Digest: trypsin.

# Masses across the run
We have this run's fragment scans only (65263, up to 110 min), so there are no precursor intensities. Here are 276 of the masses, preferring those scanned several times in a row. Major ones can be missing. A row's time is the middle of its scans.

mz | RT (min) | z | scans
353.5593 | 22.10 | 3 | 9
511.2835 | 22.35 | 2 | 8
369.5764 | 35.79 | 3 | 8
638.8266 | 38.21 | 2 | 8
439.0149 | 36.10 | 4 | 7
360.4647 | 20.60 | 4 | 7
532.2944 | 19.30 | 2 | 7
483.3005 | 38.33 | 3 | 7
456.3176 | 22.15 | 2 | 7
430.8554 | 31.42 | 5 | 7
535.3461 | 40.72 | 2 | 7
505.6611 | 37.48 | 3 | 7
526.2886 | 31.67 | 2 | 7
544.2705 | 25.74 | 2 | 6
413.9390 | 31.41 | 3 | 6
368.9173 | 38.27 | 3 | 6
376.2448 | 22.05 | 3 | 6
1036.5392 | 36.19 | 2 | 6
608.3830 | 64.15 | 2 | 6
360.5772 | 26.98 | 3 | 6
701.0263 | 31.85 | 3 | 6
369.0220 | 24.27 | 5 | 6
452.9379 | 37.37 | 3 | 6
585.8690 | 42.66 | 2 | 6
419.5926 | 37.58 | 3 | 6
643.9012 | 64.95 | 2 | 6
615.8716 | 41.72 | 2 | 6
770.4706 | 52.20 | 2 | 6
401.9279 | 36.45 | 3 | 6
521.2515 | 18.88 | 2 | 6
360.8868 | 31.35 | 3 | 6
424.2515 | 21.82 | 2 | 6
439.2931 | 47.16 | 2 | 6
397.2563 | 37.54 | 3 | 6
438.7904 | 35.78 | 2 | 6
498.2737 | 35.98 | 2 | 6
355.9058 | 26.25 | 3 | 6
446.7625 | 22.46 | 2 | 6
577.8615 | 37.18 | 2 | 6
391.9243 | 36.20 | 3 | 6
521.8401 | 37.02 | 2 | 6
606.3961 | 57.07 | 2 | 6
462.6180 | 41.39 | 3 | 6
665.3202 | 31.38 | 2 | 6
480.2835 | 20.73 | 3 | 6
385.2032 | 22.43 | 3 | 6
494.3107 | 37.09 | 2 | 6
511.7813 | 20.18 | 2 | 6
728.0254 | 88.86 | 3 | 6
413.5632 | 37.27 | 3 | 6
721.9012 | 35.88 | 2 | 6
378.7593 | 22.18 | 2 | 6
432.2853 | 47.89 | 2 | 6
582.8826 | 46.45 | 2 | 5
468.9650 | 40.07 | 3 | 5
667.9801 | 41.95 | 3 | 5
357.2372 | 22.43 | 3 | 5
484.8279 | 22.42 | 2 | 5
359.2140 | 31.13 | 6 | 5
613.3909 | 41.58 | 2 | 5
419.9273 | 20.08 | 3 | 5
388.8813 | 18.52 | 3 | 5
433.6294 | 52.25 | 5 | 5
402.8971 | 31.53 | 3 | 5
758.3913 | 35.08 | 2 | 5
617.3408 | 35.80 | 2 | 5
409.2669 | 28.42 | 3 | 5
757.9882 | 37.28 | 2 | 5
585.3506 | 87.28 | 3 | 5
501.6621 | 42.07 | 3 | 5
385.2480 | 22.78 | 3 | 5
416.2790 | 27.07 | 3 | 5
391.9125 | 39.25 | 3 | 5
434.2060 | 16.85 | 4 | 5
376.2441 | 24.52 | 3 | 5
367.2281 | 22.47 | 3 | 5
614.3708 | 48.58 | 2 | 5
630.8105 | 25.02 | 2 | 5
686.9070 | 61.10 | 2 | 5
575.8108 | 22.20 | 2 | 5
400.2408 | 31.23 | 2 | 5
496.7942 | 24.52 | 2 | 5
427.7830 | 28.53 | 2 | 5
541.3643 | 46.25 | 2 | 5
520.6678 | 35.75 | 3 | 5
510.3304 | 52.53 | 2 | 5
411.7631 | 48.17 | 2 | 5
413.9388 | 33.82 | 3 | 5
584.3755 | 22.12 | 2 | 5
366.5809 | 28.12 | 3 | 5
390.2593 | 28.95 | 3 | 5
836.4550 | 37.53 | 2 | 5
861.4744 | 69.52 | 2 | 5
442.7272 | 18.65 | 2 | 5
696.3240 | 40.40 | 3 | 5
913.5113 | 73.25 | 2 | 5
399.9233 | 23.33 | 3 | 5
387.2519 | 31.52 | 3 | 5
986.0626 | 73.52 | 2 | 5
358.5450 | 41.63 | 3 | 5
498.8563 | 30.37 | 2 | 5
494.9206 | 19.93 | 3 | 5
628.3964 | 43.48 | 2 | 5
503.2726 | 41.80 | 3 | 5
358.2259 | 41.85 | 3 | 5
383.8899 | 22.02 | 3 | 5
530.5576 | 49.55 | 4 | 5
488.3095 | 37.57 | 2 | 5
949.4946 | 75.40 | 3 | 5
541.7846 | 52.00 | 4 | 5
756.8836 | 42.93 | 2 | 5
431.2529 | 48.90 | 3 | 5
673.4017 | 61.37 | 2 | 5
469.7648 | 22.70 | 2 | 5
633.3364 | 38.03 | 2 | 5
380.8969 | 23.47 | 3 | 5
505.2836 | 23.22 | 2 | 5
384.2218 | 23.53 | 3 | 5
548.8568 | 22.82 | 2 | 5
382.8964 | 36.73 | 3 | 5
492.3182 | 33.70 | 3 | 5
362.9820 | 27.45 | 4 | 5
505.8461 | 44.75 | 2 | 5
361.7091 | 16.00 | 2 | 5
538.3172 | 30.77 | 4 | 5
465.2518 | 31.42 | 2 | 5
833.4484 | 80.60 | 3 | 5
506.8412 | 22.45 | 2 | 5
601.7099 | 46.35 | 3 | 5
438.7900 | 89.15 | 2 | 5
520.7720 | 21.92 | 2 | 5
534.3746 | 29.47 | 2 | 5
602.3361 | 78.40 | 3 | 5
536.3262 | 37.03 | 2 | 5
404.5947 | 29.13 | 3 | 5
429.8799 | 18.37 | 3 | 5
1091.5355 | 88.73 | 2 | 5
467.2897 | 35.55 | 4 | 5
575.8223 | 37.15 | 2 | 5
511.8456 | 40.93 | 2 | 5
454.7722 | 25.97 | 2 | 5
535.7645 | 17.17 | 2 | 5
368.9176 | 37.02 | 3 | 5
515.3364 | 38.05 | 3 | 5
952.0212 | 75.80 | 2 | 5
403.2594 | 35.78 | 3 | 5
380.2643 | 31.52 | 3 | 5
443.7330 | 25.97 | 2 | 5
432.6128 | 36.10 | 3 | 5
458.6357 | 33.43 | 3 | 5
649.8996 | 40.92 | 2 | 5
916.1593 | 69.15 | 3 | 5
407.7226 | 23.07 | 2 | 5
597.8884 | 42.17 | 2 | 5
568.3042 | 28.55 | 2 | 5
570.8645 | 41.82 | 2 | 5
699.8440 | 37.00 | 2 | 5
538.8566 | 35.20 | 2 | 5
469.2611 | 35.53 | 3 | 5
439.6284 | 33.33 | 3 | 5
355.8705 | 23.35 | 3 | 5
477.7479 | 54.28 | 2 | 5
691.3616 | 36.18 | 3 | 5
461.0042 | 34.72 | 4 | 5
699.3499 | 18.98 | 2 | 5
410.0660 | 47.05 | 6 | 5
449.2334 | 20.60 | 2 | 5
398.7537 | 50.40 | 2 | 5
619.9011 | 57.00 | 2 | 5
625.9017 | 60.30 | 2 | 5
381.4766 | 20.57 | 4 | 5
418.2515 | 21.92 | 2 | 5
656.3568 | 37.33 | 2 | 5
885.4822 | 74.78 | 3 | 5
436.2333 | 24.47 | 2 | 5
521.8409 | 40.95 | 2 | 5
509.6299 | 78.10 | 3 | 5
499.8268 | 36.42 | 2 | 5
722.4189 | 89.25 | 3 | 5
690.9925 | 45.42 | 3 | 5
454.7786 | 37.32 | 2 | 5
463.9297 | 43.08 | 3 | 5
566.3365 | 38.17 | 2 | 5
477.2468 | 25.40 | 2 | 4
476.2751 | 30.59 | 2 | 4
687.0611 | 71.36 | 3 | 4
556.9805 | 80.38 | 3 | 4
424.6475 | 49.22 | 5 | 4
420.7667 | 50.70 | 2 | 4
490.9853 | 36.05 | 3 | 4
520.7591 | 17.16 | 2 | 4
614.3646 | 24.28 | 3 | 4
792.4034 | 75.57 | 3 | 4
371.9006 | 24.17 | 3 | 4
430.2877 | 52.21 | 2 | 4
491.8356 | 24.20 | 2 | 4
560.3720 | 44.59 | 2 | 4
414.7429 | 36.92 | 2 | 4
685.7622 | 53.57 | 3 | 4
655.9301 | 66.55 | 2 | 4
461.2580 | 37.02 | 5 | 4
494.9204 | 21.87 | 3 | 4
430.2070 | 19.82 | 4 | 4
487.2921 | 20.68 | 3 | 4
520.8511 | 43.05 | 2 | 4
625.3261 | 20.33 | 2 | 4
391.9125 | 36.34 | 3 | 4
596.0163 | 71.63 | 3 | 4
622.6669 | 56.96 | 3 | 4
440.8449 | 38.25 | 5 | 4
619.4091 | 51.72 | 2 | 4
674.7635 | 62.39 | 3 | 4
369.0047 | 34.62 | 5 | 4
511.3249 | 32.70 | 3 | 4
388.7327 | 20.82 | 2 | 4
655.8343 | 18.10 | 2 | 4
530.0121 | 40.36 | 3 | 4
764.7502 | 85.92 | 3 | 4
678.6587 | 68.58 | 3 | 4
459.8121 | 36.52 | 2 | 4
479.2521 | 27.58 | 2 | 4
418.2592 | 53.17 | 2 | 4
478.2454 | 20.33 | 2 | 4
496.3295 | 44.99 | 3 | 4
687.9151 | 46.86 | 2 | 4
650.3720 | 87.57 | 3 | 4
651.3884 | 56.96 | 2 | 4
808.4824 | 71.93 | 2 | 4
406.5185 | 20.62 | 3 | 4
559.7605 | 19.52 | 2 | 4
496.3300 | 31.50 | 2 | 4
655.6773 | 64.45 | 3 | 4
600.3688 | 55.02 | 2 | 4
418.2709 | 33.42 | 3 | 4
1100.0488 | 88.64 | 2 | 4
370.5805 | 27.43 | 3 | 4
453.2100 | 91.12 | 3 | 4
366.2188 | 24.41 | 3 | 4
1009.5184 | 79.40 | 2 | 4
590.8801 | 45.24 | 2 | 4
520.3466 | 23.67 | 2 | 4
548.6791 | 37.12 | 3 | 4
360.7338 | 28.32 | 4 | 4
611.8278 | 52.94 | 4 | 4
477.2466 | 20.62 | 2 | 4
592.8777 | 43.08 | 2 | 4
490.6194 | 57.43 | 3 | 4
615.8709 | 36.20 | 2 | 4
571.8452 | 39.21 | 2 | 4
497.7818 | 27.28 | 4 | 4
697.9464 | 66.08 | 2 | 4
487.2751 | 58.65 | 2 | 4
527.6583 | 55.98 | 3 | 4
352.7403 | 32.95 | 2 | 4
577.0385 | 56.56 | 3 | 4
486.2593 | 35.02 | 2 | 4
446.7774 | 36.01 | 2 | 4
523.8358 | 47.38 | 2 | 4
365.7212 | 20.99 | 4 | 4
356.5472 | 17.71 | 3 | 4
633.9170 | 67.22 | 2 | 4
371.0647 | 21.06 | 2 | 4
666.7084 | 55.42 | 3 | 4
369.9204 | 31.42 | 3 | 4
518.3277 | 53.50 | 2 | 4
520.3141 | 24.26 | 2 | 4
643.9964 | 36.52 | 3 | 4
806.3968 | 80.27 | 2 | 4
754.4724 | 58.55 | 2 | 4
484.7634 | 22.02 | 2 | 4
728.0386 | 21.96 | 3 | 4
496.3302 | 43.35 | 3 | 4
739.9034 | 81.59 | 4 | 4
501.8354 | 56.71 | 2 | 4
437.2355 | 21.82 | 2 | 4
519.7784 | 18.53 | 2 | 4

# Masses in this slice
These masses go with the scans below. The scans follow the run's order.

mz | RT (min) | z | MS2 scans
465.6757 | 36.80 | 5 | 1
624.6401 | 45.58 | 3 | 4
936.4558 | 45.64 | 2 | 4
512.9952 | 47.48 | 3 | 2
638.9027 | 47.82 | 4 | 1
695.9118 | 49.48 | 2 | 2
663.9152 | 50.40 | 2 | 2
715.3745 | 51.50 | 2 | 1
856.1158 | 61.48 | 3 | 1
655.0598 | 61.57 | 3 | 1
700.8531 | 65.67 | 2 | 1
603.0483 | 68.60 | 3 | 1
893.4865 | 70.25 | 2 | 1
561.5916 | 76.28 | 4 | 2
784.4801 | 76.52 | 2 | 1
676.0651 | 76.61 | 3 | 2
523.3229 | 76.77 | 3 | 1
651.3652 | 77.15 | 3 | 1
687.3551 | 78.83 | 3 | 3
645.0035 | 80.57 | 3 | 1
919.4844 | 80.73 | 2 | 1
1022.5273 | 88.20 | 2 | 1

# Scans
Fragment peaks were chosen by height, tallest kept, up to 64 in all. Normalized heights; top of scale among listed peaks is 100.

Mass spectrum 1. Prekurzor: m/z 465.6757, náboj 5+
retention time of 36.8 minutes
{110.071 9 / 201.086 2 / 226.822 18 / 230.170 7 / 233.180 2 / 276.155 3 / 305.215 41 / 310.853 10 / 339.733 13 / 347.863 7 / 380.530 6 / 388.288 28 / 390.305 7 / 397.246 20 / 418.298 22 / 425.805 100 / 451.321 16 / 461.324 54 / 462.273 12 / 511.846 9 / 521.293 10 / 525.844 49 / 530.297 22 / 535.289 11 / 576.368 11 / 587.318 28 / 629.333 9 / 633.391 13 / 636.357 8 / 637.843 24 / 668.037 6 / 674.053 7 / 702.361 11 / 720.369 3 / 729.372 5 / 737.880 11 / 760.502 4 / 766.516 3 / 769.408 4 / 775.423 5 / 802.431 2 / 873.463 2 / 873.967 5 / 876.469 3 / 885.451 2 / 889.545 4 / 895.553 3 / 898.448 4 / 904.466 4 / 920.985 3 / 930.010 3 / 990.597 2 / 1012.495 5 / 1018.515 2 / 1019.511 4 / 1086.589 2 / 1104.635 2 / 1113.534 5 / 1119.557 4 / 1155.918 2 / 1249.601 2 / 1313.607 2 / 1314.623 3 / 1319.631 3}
Assignment: [+304.2071]-LK[+304.2071]AETNEHDRAK[+304.2071]
Match probability: 99%
Peak identities: imm(H) at 110.071, AE internal at 201.086, y3^3 at 226.822, whole tag at 305.215, y5^3 at 310.853, y3^2 at 339.733, a1 at 390.305, y4^2 at 397.246, b1 at 418.298, b2^2 at 425.805, y1 at 451.321, b3^2 at 461.324, precursor-NH3^5 at 462.273, y6-H2O^2 at 521.293, b4^2 at 525.844, y6^2 at 530.297, b5^2 at 576.368, y7^2 at 587.318, y8-NH3^2 at 629.333, b6^2 at 633.391, y11^3 at 636.357, y8^2 at 637.843, y9^2 at 702.361, y10-NH3^2 at 729.372, y10^2 at 737.880

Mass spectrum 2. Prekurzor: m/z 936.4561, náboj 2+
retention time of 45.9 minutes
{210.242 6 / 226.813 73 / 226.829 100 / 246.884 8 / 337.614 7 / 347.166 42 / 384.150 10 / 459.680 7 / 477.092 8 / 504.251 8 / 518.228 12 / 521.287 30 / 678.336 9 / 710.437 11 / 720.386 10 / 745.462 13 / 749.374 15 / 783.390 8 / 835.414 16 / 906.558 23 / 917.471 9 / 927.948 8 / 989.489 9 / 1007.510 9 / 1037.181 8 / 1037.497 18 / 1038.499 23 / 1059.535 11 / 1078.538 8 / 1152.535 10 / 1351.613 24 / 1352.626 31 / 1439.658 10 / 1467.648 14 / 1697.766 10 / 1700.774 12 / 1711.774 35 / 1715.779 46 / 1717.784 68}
Assignment: [+304.2071]-TDAQN[+0.9840]TAAYIGNGDR
Match probability: 99%
Peak identities: y3 at 347.166, y5 at 518.228, b2 at 521.287, b4 at 720.386, b5 at 835.414, precursor-NH3^2 at 927.948, b7-H2O at 989.489, b7 at 1007.510, y10 at 1037.497, y10 13C at 1038.499, b8 at 1078.538, y11 at 1152.535, y13 at 1351.613, y13 13C at 1352.626, b14 at 1697.766

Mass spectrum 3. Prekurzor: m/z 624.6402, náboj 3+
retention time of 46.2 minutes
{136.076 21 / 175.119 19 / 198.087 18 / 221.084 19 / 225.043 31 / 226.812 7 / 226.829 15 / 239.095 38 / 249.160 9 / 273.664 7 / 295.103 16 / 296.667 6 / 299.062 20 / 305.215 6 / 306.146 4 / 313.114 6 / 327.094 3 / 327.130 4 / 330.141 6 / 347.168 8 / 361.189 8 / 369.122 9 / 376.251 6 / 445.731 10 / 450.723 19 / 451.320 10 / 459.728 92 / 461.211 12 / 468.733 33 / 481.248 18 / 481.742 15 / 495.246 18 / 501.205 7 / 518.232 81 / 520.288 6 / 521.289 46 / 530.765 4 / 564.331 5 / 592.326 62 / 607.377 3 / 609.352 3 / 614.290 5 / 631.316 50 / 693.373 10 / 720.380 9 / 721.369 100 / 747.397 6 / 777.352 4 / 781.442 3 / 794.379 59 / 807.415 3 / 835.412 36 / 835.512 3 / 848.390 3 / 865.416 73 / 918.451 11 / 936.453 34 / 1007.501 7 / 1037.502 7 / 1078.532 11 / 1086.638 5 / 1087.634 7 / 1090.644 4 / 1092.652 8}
The same neutral mass as scan 2, in a different charge state and at about the same time. A modification may sit on another residue here, which would move the fragments between the two sites. Shared peaks include that scan's b2, b5, b7, b8, y3, y5 and y10.
Assignment: [+304.2071]-TDAQ[+0.9840]NTAAYIGNGDR
Match probability: 95%
Peak identities: imm(Y) at 136.076, y1 at 175.119, whole tag at 305.215, AAY internal at 306.146, y3-NH3 at 330.141, y3 at 347.168, y9-H2O^2 at 459.728, y4 at 461.211, y9^2 at 468.733, y5-NH3 at 501.205, y5 at 518.232, b2 at 521.289, a3 at 564.331, b3 at 592.326, y6-NH3 at 614.290, y6 at 631.316, a4 at 693.373, b4 at 721.369, y7-NH3 at 777.352, y7 at 794.379, a5 at 807.415, b5 at 835.412, y8-NH3 at 848.390, y8 at 865.416, b6-H2O at 918.451, b6 at 936.453, b7 at 1007.501, y10 at 1037.502, b8 at 1078.532

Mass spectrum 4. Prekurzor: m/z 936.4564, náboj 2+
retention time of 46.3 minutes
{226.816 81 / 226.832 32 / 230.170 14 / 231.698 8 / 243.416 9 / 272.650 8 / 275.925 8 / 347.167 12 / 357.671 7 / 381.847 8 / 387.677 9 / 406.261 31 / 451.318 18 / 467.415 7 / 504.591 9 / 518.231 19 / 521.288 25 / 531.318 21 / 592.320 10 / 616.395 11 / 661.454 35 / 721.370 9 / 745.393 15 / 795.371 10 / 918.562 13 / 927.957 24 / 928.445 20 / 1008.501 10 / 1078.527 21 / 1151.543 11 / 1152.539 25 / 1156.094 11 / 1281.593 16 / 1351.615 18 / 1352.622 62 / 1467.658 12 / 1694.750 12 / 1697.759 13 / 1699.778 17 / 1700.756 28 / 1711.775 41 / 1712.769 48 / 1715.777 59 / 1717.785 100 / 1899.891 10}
The same neutral mass as scan 3, in a different charge state and at about the same time. Recurring here: scan 3's b2, b3, b4, b8, y3 and y5.
Assignment: [+304.2071]-TDAQ[+0.9840]NTAAYIGNGDR
Match probability: 99%
Peak identities: y3 at 347.167, b1 at 406.261, y5 at 518.231, b2 at 521.288, b3 at 592.320, b4 at 721.370, b8 at 1078.527, y11 at 1151.543, y13 at 1351.615

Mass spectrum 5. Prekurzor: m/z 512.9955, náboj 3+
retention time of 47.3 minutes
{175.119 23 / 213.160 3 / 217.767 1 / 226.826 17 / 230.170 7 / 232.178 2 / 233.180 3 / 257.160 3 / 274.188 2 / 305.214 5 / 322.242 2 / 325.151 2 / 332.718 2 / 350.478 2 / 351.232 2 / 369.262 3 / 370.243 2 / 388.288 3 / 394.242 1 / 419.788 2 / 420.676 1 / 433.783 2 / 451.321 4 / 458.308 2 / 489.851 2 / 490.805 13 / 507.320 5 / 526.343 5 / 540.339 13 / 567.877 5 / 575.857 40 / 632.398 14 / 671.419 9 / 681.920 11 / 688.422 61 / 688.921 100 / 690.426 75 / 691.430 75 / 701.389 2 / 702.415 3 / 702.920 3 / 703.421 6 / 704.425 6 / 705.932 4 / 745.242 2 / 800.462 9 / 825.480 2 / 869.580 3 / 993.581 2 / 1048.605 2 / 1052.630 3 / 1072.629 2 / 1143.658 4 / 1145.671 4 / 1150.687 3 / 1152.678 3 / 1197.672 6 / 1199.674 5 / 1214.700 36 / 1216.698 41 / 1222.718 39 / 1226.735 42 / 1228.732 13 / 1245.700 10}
Assignment: [+304.2071]-K[+304.2071]ENVALVR
Match probability: 99%
Peak identities: y1 at 175.119, y2-NH3 at 257.160, y2 at 274.188, whole tag at 305.214, b1^2 at 369.262, y3-NH3 at 370.243, b2^2 at 433.783, y4 at 458.308, b3^2 at 490.805, precursor-NH3^3 at 507.320, b4^2 at 540.339, b5^2 at 575.857, b6^2 at 632.398, y6 at 671.419, y7 at 800.462

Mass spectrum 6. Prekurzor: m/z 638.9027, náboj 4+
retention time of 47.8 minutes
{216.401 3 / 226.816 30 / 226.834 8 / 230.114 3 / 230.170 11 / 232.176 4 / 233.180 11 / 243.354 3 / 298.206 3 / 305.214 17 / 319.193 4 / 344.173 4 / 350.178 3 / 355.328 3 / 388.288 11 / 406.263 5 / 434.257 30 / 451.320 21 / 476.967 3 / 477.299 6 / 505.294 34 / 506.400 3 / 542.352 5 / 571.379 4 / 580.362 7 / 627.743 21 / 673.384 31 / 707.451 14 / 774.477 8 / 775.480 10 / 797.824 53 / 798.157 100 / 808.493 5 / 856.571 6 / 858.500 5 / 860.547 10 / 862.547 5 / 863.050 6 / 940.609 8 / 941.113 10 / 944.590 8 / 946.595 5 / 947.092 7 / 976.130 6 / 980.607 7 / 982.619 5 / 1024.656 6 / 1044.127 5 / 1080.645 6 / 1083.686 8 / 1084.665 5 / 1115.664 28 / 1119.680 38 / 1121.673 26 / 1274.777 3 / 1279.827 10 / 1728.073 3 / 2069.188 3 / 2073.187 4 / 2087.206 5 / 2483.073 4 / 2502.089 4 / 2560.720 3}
Assignment: [+304.2071]-EAPAPAK[+304.2071]PVK[+304.2071]AEK[+304.2071]
Match probability: 99%
Peak identities: whole tag at 305.214, a1 at 406.263, b1 at 434.257, y1 at 451.320, a2 at 477.299, b2 at 505.294, y4^2 at 542.352, y7^3 at 571.379, y2 at 580.362, b4 at 673.384, y7^2 at 856.571, y9^2 at 940.609, y9^2 13C at 941.113, y10^2 at 976.130, y11^2 at 1024.656, y6 at 1279.827

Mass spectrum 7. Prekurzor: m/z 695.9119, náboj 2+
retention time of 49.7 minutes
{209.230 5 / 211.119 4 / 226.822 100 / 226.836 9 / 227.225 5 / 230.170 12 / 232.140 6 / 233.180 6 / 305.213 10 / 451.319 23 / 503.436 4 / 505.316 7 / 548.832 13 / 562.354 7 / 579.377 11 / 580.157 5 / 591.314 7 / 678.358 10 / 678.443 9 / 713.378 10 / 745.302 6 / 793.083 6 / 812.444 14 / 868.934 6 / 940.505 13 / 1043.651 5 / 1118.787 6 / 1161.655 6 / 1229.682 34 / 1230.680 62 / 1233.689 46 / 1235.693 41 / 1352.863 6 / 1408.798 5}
Assignment: [+304.2071]-SSSFVQK[+304.2071]
Match probability: 45%
Peak identities: whole tag at 305.213, y1 at 451.319, y2-NH3 at 562.354, y2 at 579.377, y3 at 678.443, b4 at 713.378, b5 at 812.444, b6 at 940.505

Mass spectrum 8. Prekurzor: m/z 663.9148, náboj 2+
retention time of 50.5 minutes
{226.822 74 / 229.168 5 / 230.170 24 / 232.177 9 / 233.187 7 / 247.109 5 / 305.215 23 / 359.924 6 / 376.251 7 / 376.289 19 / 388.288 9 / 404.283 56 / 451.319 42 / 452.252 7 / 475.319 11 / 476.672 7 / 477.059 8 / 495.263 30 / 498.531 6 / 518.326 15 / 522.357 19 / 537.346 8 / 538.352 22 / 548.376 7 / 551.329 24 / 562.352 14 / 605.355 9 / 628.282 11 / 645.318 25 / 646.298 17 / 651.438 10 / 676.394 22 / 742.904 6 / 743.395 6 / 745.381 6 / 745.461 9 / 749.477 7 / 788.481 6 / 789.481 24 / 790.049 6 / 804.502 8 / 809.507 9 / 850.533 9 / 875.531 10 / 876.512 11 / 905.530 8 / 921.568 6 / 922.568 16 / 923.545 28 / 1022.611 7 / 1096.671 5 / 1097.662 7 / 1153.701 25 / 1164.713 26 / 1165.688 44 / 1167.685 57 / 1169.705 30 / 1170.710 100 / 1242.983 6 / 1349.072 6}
Assignment: [+304.2071]-VNSALSK[+304.2071]
Match probability: 99%
Peak identities: whole tag at 305.215, a1 at 376.289, b1 at 404.283, y1 at 451.319, b2 at 518.326, y2 at 538.352, b3 at 605.355, y3 at 651.438, b4 at 676.394, b5 at 789.481, y5 at 809.507, b6 at 876.512, y6-H2O at 905.530, y6 at 923.545

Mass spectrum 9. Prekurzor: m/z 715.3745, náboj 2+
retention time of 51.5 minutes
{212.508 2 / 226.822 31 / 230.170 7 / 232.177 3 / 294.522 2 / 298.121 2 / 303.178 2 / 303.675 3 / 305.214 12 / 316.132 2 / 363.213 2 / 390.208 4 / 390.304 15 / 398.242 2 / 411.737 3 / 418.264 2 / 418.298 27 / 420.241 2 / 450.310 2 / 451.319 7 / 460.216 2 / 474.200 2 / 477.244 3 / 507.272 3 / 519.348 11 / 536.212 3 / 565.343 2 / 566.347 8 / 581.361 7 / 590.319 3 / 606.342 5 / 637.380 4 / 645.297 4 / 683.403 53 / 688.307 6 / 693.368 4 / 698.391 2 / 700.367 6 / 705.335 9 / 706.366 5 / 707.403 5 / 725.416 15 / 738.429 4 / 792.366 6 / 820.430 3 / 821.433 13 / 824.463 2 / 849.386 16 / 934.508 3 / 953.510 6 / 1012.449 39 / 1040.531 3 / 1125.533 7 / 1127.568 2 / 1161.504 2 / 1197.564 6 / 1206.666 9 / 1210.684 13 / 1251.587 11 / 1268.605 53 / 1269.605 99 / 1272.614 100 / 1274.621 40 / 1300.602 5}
Assignment: [+304.2071]-IYGSPMSSAGR
Match probability: 99%
Peak identities: SPM-H2O internal at 298.121, y3 at 303.178, whole tag at 305.214, SPM internal at 316.132, y4 at 390.208, a1 at 390.304, b1 at 418.298, y5-NH3 at 460.216, PMSSA internal at 474.200, y5 at 477.244, b2 at 581.361, y7-NH3 at 688.307, y7 at 705.335, precursor-H2O^2 at 706.366, b4-H2O at 707.403, b4 at 725.416, y8 at 792.366, y9 at 849.386, b6 at 953.510, y10 at 1012.449, b7 at 1040.531, b8 at 1127.568

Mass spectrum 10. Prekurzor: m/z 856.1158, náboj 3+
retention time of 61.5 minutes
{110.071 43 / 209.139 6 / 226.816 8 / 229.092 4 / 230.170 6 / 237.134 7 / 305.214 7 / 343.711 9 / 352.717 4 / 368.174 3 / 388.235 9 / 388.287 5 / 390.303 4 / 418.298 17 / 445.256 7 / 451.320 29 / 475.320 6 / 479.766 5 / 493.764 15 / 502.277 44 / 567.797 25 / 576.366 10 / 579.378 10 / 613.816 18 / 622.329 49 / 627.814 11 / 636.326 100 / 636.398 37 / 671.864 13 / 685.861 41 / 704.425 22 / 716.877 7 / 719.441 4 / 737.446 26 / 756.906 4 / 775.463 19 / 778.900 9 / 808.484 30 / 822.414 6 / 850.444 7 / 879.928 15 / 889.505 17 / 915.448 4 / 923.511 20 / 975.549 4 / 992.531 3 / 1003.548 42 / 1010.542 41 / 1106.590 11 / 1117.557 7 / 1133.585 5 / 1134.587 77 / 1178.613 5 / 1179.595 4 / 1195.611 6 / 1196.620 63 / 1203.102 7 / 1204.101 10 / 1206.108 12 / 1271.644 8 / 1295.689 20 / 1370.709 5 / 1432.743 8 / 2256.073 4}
Assignment: [+304.2071]-LGTQANNMHVWSDATGQK[+304.2071]
Match probability: 99%
Peak identities: imm(H) at 110.071, HV-CO internal at 209.139, NN internal at 229.092, HV internal at 237.134, whole tag at 305.214, MHV internal at 368.174, a1 at 390.303, b1 at 418.298, y1 at 451.320, b2 at 475.320, b3 at 576.366, y2 at 579.378, b9-NH3^2 at 627.814, b9^2 at 636.326, y3 at 636.398, b10^2 at 685.861, b4 at 704.425, y10^2 at 716.877, y4-H2O at 719.441, y4 at 737.446, b5 at 775.463, b11^2 at 778.900, y5 at 808.484, b12^2 at 822.414, precursor-NH3^3 at 850.444, b13^2 at 879.928, b6 at 889.505, b14^2 at 915.448, y6 at 923.511, a7 at 975.549, y7-H2O at 992.531, b7 at 1003.548, y7 at 1010.542, a8 at 1106.590, b8-NH3 at 1117.557, b8 at 1134.587, y8-H2O at 1178.613, y8-NH3 at 1179.595, y8 at 1196.620, b9 at 1271.644, y9 at 1295.689, b10 at 1370.709, y10 at 1432.743

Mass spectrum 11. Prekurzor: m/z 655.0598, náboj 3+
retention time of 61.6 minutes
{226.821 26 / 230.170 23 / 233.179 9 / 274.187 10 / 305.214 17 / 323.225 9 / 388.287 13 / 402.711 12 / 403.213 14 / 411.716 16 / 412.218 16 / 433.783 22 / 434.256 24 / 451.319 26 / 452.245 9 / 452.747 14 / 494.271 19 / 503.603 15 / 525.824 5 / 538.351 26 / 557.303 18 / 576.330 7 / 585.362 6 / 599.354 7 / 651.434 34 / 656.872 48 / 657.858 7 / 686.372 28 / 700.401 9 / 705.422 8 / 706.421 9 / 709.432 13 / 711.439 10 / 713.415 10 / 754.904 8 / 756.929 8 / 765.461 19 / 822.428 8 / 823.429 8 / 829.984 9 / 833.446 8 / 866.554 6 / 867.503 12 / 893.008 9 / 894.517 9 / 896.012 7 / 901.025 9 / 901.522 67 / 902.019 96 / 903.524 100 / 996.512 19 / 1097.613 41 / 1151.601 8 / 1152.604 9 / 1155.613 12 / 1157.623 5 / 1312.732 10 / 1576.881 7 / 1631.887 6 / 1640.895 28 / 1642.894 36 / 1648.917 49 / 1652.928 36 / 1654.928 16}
Assignment: [+304.2071]-EK[+304.2071]PSFDLSK[+304.2071]
Match probability: 99%
Peak identities: whole tag at 305.214, b2^2 at 433.783, b1 at 434.256, y1 at 451.319, b4^2 at 525.824, y2 at 538.351, b5^2 at 599.354, y3 at 651.434, b6^2 at 656.872, b7^2 at 713.415, b8^2 at 756.929, y8^2 at 765.461, b2 at 866.554, y7 at 1097.613, b6 at 1312.732

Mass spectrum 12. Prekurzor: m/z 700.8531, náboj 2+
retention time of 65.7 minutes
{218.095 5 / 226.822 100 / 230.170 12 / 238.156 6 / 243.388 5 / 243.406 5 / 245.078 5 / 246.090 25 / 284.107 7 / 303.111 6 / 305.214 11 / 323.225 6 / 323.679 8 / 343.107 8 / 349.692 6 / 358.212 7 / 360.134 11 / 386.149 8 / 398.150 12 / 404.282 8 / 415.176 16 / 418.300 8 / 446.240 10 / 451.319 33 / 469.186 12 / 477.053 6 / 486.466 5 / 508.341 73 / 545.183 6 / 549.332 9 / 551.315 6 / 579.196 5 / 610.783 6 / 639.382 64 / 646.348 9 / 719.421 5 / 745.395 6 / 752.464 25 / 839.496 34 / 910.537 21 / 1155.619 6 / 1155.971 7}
Assignment: NMGGMASLMGK[+304.2071]
Match probability: 99%
Peak identities: a2 at 218.095, b2 at 246.090, b3 at 303.111, whole tag at 305.214, b4-NH3 at 343.107, b4 at 360.134, y1 at 451.319, y2 at 508.341, b6-NH3 at 545.183, y3 at 639.382, y4 at 752.464, y5 at 839.496, y6 at 910.537, y9 at 1155.619

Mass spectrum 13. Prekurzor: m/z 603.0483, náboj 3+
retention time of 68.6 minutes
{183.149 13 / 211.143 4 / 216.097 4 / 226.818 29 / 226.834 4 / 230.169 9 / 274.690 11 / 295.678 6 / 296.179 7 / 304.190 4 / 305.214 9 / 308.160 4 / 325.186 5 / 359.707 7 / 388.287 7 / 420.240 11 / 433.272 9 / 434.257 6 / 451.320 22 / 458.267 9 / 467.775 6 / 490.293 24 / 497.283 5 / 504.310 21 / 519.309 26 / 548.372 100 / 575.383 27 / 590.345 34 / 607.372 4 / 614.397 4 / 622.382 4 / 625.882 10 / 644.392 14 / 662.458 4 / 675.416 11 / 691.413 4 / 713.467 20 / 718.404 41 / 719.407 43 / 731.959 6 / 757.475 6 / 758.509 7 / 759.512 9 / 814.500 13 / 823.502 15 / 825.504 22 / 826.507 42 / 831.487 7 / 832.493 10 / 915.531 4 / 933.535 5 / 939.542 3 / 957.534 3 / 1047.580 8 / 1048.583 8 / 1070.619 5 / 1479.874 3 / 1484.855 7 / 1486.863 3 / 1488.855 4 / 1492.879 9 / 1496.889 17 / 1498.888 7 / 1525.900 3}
Assignment: [+304.2071]-K[+304.2071]LEDVGVLVAR
Match probability: 90%
Peak identities: whole tag at 305.214, y6 at 614.397, b6^2 at 625.882, b7^2 at 675.416, y7 at 713.467, b8^2 at 731.959, y9 at 957.534, y10 at 1070.619
Probably co-isolated: [+304.2071]-EPIIGLTGTNGK[+304.2071]/3 at m/z 603.36, with y1 at 451.320, y3 at 622.382, b3 at 644.392, b4 at 757.475, b5 at 814.500

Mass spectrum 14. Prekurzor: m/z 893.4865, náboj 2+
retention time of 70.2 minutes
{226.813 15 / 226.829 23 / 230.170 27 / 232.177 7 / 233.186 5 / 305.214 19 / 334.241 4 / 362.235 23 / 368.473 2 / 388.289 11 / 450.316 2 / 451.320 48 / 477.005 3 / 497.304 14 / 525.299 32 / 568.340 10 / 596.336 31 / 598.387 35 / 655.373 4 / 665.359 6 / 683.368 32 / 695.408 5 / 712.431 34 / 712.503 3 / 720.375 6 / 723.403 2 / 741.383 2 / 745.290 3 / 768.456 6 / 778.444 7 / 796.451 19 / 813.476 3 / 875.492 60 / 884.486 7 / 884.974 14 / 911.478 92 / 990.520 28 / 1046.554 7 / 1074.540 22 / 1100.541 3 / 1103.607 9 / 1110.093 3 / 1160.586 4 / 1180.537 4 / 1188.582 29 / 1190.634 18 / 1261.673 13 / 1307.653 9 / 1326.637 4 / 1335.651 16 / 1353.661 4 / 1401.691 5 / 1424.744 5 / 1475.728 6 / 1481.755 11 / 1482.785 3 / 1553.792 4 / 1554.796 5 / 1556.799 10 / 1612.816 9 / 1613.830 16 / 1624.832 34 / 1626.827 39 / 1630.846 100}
Assignment: [+304.2071]-GYASLDYNFK[+304.2071]
Match probability: 99%
Peak identities: whole tag at 305.214, a1 at 334.241, b1 at 362.235, y1 at 451.320, a2 at 497.304, b2 at 525.299, a3 at 568.340, b3 at 596.336, y2 at 598.387, a4 at 655.373, b4-H2O at 665.359, b4 at 683.368, y3-NH3 at 695.408, y3 at 712.431, a5 at 768.456, b5-H2O at 778.444, b5 at 796.451, y4 at 875.492, precursor-H2O^2 at 884.486, precursor-NH3^2 at 884.974, b6 at 911.478, y5 at 990.520, b7 at 1074.540, y6 at 1103.607, a8 at 1160.586, b8 at 1188.582, y7 at 1190.634, y8 at 1261.673, a9 at 1307.653, b9 at 1335.651, y9 at 1424.744

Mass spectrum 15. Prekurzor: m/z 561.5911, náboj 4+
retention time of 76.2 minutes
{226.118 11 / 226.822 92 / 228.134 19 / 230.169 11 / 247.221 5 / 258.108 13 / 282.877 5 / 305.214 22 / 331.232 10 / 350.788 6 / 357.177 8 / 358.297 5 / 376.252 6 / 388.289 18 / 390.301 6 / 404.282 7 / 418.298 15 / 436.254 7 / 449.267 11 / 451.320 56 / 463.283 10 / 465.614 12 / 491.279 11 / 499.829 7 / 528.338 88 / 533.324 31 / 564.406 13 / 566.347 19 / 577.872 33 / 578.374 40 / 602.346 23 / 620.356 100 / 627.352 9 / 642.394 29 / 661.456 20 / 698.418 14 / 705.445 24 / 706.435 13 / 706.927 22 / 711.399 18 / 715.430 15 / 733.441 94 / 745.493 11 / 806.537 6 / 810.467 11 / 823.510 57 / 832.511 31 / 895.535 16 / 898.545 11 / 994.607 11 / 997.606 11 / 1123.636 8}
Assignment: [+304.2071]-LDSIVQEVGK[+304.2071]DK[+304.2071]
Match probability: 99%
Peak identities: VQ internal at 228.134, QE internal at 258.108, whole tag at 305.214, VQE internal at 357.177, a1 at 390.301, b1 at 418.298, y1 at 451.320, y3^2 at 499.829, y4^2 at 528.338, b2 at 533.324, y2 at 566.347, y5^2 at 577.872, y5^2 13C at 578.374, b3-H2O at 602.346, b3 at 620.356, y6^2 at 642.394, a4 at 705.445, b4-H2O at 715.430, b4 at 733.441, b5 at 832.511

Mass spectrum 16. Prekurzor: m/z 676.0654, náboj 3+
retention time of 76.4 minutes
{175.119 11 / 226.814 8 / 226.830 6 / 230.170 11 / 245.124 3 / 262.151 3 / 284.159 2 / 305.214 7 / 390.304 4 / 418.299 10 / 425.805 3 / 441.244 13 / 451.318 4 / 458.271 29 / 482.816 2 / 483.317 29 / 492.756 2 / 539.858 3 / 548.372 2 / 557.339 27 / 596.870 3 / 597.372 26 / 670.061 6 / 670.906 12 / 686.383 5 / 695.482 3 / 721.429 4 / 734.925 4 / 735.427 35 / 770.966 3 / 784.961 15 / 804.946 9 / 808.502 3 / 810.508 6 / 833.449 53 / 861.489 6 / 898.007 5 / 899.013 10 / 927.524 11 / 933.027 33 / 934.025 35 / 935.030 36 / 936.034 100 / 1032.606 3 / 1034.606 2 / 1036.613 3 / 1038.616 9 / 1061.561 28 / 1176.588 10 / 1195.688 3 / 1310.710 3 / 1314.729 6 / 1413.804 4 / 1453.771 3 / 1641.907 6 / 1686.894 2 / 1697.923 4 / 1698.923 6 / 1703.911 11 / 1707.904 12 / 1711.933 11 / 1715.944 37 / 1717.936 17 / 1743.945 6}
Assignment: [+304.2071]-LK[+304.2071]DLDFEVPVSR
Match probability: 99%
Peak identities: y1 at 175.119, y2-NH3 at 245.124, y2 at 262.151, PVS internal at 284.159, whole tag at 305.214, a1 at 390.304, b1 at 418.299, b2^2 at 425.805, y4-NH3 at 441.244, y4 at 458.271, b3^2 at 483.317, b4^2 at 539.858, y5 at 557.339, b5^2 at 597.372, precursor-H2O^3 at 670.061, b6^2 at 670.906, y6 at 686.383, b7^2 at 735.427, b8^2 at 784.961, y11^2 at 804.946, y7 at 833.449, y9 at 1061.561, y10 at 1176.588

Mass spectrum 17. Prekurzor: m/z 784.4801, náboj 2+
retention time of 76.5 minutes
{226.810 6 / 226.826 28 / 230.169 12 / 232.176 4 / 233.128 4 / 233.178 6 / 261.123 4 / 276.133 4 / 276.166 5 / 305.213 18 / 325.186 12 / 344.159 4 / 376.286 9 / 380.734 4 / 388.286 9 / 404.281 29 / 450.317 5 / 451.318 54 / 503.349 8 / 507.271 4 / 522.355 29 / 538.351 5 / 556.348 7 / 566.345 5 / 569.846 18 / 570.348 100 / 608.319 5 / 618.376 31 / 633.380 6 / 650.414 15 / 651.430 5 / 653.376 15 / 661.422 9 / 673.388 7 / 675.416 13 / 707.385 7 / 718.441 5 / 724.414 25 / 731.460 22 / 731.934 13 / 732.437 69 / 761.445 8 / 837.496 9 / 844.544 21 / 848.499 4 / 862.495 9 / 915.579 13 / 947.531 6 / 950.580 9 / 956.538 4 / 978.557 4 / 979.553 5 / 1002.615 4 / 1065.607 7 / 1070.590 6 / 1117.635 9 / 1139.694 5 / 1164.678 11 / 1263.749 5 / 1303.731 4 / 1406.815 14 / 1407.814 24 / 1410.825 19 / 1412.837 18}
Assignment: [+304.2071]-VVDLIASDK[+304.2071]
Match probability: 99%
Peak identities: whole tag at 305.213, a1 at 376.286, b1 at 404.281, y1 at 451.318, b2 at 503.349, y2 at 566.345, b3 at 618.376, y3 at 653.376, y4-NH3 at 707.385, y4 at 724.414, b4 at 731.460, y5 at 837.496, b5 at 844.544, b6 at 915.579, y6 at 950.580, b7 at 1002.615, y7 at 1065.607, b8 at 1117.635, y8 at 1164.678

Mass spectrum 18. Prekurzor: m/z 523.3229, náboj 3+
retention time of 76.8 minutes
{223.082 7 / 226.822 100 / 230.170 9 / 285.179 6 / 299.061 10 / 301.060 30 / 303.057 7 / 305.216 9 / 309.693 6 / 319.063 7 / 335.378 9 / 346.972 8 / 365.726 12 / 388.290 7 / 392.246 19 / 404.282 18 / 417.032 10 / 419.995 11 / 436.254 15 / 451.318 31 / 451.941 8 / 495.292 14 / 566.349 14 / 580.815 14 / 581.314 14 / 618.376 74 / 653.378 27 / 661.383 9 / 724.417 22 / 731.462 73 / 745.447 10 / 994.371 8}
Same neutral mass as scan 17, at another charge and at about the same time. Shared peaks include scan 17's b1, b3, b4, y1, y2, y3 and y4.
Assignment: [+304.2071]-VVDLIASDK[+304.2071]
Match probability: 99%
Peak identities: whole tag at 305.216, b1 at 404.282, y1 at 451.318, y2 at 566.349, b3 at 618.376, y3 at 653.378, y4 at 724.417, b4 at 731.462

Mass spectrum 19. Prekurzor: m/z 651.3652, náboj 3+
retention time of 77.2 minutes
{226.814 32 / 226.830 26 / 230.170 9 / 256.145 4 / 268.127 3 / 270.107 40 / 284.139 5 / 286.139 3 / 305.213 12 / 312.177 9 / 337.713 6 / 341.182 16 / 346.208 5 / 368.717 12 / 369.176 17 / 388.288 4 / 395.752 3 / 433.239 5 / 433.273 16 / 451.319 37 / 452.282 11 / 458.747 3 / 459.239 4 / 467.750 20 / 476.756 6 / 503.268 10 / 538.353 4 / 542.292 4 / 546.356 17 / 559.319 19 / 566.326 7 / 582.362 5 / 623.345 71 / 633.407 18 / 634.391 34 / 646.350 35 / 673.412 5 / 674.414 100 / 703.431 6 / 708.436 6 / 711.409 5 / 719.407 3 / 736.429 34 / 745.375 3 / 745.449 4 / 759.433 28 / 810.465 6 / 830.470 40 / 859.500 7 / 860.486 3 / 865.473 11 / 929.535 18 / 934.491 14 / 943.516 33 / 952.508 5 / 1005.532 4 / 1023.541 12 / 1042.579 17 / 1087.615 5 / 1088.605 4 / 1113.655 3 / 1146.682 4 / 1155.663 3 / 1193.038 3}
Assignment: [+304.2071]-FNGLESAVAISPTSVR
Match probability: 99%
Peak identities: SPT-H2O internal at 268.127, SPT internal at 286.139, whole tag at 305.213, b1 at 452.282, y5-NH3 at 542.292, y5 at 559.319, b2 at 566.326, b3 at 623.345, y6 at 646.350, a4 at 708.436, b4-NH3 at 719.407, b4 at 736.429, y7 at 759.433, y8 at 830.470, b5 at 865.473, y9 at 929.535, b6-H2O at 934.491, b6 at 952.508, b7-H2O at 1005.532, b7 at 1023.541, y11 at 1087.615

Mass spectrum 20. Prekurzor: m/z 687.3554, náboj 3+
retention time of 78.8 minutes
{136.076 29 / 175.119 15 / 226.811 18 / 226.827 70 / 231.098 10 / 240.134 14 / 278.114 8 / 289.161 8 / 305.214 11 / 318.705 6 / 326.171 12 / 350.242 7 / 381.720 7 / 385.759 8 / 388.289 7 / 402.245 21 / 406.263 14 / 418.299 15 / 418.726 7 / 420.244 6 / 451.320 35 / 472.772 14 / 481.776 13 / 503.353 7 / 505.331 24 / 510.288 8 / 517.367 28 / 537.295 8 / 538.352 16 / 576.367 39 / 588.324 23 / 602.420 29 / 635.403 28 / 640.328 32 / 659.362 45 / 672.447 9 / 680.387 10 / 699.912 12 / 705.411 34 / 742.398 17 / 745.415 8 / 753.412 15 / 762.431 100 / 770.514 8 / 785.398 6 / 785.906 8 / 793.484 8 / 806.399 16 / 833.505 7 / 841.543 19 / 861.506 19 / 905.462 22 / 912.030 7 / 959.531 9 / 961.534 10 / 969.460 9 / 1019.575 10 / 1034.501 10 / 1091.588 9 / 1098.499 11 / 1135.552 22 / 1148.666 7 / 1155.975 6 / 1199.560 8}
Assignment: [+304.2071]-TVAEGVTEYM[+15.9949]AWLNR
Match probability: 99%
Peak identities: imm(Y) at 136.076, y1 at 175.119, y2 at 289.161, whole tag at 305.214, y3 at 402.245, b1 at 406.263, b2 at 505.331, b3 at 576.367, y4 at 588.324, y5 at 659.362, b4 at 705.411, y6-CH4SO at 742.398, b5 at 762.431, y6 at 806.399, a6 at 833.505, b6 at 861.506, y7-CH4SO at 905.462, y7 at 969.460, y8-CH4SO at 1034.501, b8 at 1091.588, y8 at 1098.499, y9-CH4SO at 1135.552, y9 at 1199.560

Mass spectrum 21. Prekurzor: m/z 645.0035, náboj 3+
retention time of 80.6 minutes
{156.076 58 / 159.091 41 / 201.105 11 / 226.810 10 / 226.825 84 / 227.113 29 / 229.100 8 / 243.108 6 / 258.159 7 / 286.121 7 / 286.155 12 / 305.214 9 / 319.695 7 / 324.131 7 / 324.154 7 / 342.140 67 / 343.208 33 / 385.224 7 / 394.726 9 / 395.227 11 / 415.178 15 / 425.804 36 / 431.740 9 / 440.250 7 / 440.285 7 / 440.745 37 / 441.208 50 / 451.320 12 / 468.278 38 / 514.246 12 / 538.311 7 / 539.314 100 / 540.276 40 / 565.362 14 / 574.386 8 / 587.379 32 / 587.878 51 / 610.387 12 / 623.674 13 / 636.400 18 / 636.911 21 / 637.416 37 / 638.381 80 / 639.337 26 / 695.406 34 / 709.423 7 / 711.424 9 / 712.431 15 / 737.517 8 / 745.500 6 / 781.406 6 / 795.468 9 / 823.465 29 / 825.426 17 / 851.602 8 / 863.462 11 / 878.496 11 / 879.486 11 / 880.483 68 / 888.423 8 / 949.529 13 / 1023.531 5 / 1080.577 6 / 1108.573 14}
Assignment: [+304.2071]-YAVGQGPMWVVVN[+0.9840]AH
Match probability: 99%
Peak identities: y1 at 156.076, imm(W) at 159.091, PM-CO internal at 201.105, y2 at 227.113, PM internal at 229.100, GQG internal at 243.108, WV-CO internal at 258.159, GPM internal at 286.121, WV internal at 286.155, whole tag at 305.214, y3-H2O at 324.131, y3 at 342.140, WVV internal at 385.224, PMW internal at 415.178, a1 at 440.285, y4 at 441.208, b1 at 468.278, PMWV internal at 514.246, b2 at 539.314, y5 at 540.276, a3 at 610.387, b3 at 638.381, b4 at 695.406, a5 at 795.468, b5 at 823.465, y7 at 825.426, b6-NH3 at 863.462, b6 at 880.483, a8 at 1080.577, b8 at 1108.573

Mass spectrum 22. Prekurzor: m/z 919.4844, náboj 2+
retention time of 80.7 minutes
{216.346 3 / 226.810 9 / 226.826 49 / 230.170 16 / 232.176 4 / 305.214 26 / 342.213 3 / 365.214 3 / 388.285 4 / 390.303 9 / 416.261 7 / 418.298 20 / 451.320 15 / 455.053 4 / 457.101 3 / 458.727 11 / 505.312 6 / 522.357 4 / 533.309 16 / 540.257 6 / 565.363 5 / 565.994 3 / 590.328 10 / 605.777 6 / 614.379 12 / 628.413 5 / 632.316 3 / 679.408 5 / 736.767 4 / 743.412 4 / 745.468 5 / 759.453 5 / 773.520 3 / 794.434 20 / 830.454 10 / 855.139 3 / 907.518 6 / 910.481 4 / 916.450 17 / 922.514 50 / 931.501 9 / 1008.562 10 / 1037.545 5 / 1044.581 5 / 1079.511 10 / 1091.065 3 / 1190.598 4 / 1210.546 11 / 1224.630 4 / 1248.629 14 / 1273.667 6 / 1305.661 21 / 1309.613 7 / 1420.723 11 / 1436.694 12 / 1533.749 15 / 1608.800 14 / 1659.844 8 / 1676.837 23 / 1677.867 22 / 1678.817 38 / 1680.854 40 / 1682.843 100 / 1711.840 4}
Assignment: [+304.2071]-PMGPNDYMVIGLAR
Match probability: 99%
Peak identities: whole tag at 305.214, y3-NH3 at 342.213, y4 at 416.261, a2 at 505.312, b2 at 533.309, b3 at 590.328, y6 at 628.413, y7 at 759.453, precursor-H2O^2 at 910.481, b6 at 916.450, y8 at 922.514, y9 at 1037.545, b7 at 1079.511, b8 at 1210.546, y11 at 1248.629, y12 at 1305.661, b9 at 1309.613, y13 at 1436.694

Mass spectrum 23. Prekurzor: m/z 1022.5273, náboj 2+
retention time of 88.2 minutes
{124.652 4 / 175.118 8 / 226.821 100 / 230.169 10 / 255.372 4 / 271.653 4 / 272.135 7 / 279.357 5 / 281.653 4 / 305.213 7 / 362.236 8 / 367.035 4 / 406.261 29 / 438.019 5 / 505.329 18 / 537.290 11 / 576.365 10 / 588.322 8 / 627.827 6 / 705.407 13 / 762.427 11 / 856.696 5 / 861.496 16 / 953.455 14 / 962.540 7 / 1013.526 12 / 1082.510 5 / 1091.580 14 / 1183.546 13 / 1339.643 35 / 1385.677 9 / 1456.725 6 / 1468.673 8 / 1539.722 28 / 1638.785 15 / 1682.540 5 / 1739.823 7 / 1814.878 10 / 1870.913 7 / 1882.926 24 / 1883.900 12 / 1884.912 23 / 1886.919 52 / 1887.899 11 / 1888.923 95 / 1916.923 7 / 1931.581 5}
Compared with scan 20, the neutral mass is about 16.00 Da lighter. The peaks in common include that scan's b2, b3, b4, b5, b6, b8, y1 and y4. Shifted by that mass: scan 20's y7 to 953.455, y8 to 1082.510, y9 to 1183.546.
Assignment: [+304.2071]-TVAEGVTEYMAWLNR
Match probability: 99%
Peak identities: y1 at 175.118, y2-NH3 at 272.135, whole tag at 305.213, b1 at 406.261, b2 at 505.329, b3 at 576.365, y4 at 588.322, b4 at 705.407, b5 at 762.427, b6 at 861.496, y7 at 953.455, b7 at 962.540, precursor-H2O^2 at 1013.526, y8 at 1082.510, b8 at 1091.580, y9 at 1183.546, y11 at 1339.643, b10 at 1385.677, b11 at 1456.725, y12 at 1468.673, y13 at 1539.722, y14 at 1638.785

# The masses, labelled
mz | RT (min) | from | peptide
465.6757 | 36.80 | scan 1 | [+304.2071]-LK[+304.2071]AETNEHDRAK[+304.2071]
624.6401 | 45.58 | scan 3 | [+304.2071]-TDAQ[+0.9840]NTAAYIGNGDR
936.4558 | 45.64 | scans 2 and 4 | [+304.2071]-TDAQN[+0.9840]TAAYIGNGDR
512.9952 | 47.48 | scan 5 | [+304.2071]-K[+304.2071]ENVALVR
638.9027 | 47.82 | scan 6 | [+304.2071]-EAPAPAK[+304.2071]PVK[+304.2071]AEK[+304.2071]
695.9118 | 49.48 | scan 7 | [+304.2071]-SSSFVQK[+304.2071] (only a guess)
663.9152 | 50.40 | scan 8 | [+304.2071]-VNSALSK[+304.2071]
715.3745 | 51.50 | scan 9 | [+304.2071]-IYGSPMSSAGR
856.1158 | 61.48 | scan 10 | [+304.2071]-LGTQANNMHVWSDATGQK[+304.2071]
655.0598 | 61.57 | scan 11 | [+304.2071]-EK[+304.2071]PSFDLSK[+304.2071]
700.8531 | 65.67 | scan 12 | NMGGMASLMGK[+304.2071]
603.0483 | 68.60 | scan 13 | [+304.2071]-K[+304.2071]LEDVGVLVAR
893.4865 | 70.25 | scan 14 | [+304.2071]-GYASLDYNFK[+304.2071]
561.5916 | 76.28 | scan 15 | [+304.2071]-LDSIVQEVGK[+304.2071]DK[+304.2071]
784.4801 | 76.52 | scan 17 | [+304.2071]-VVDLIASDK[+304.2071]
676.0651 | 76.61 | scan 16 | [+304.2071]-LK[+304.2071]DLDFEVPVSR
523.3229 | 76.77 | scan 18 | [+304.2071]-VVDLIASDK[+304.2071]
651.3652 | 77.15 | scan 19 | [+304.2071]-FNGLESAVAISPTSVR
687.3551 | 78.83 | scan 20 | [+304.2071]-TVAEGVTEYM[+15.9949]AWLNR
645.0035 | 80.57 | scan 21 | [+304.2071]-YAVGQGPMWVVVN[+0.9840]AH
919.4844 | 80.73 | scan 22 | [+304.2071]-PMGPNDYMVIGLAR
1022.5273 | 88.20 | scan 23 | [+304.2071]-TVAEGVTEYMAWLNR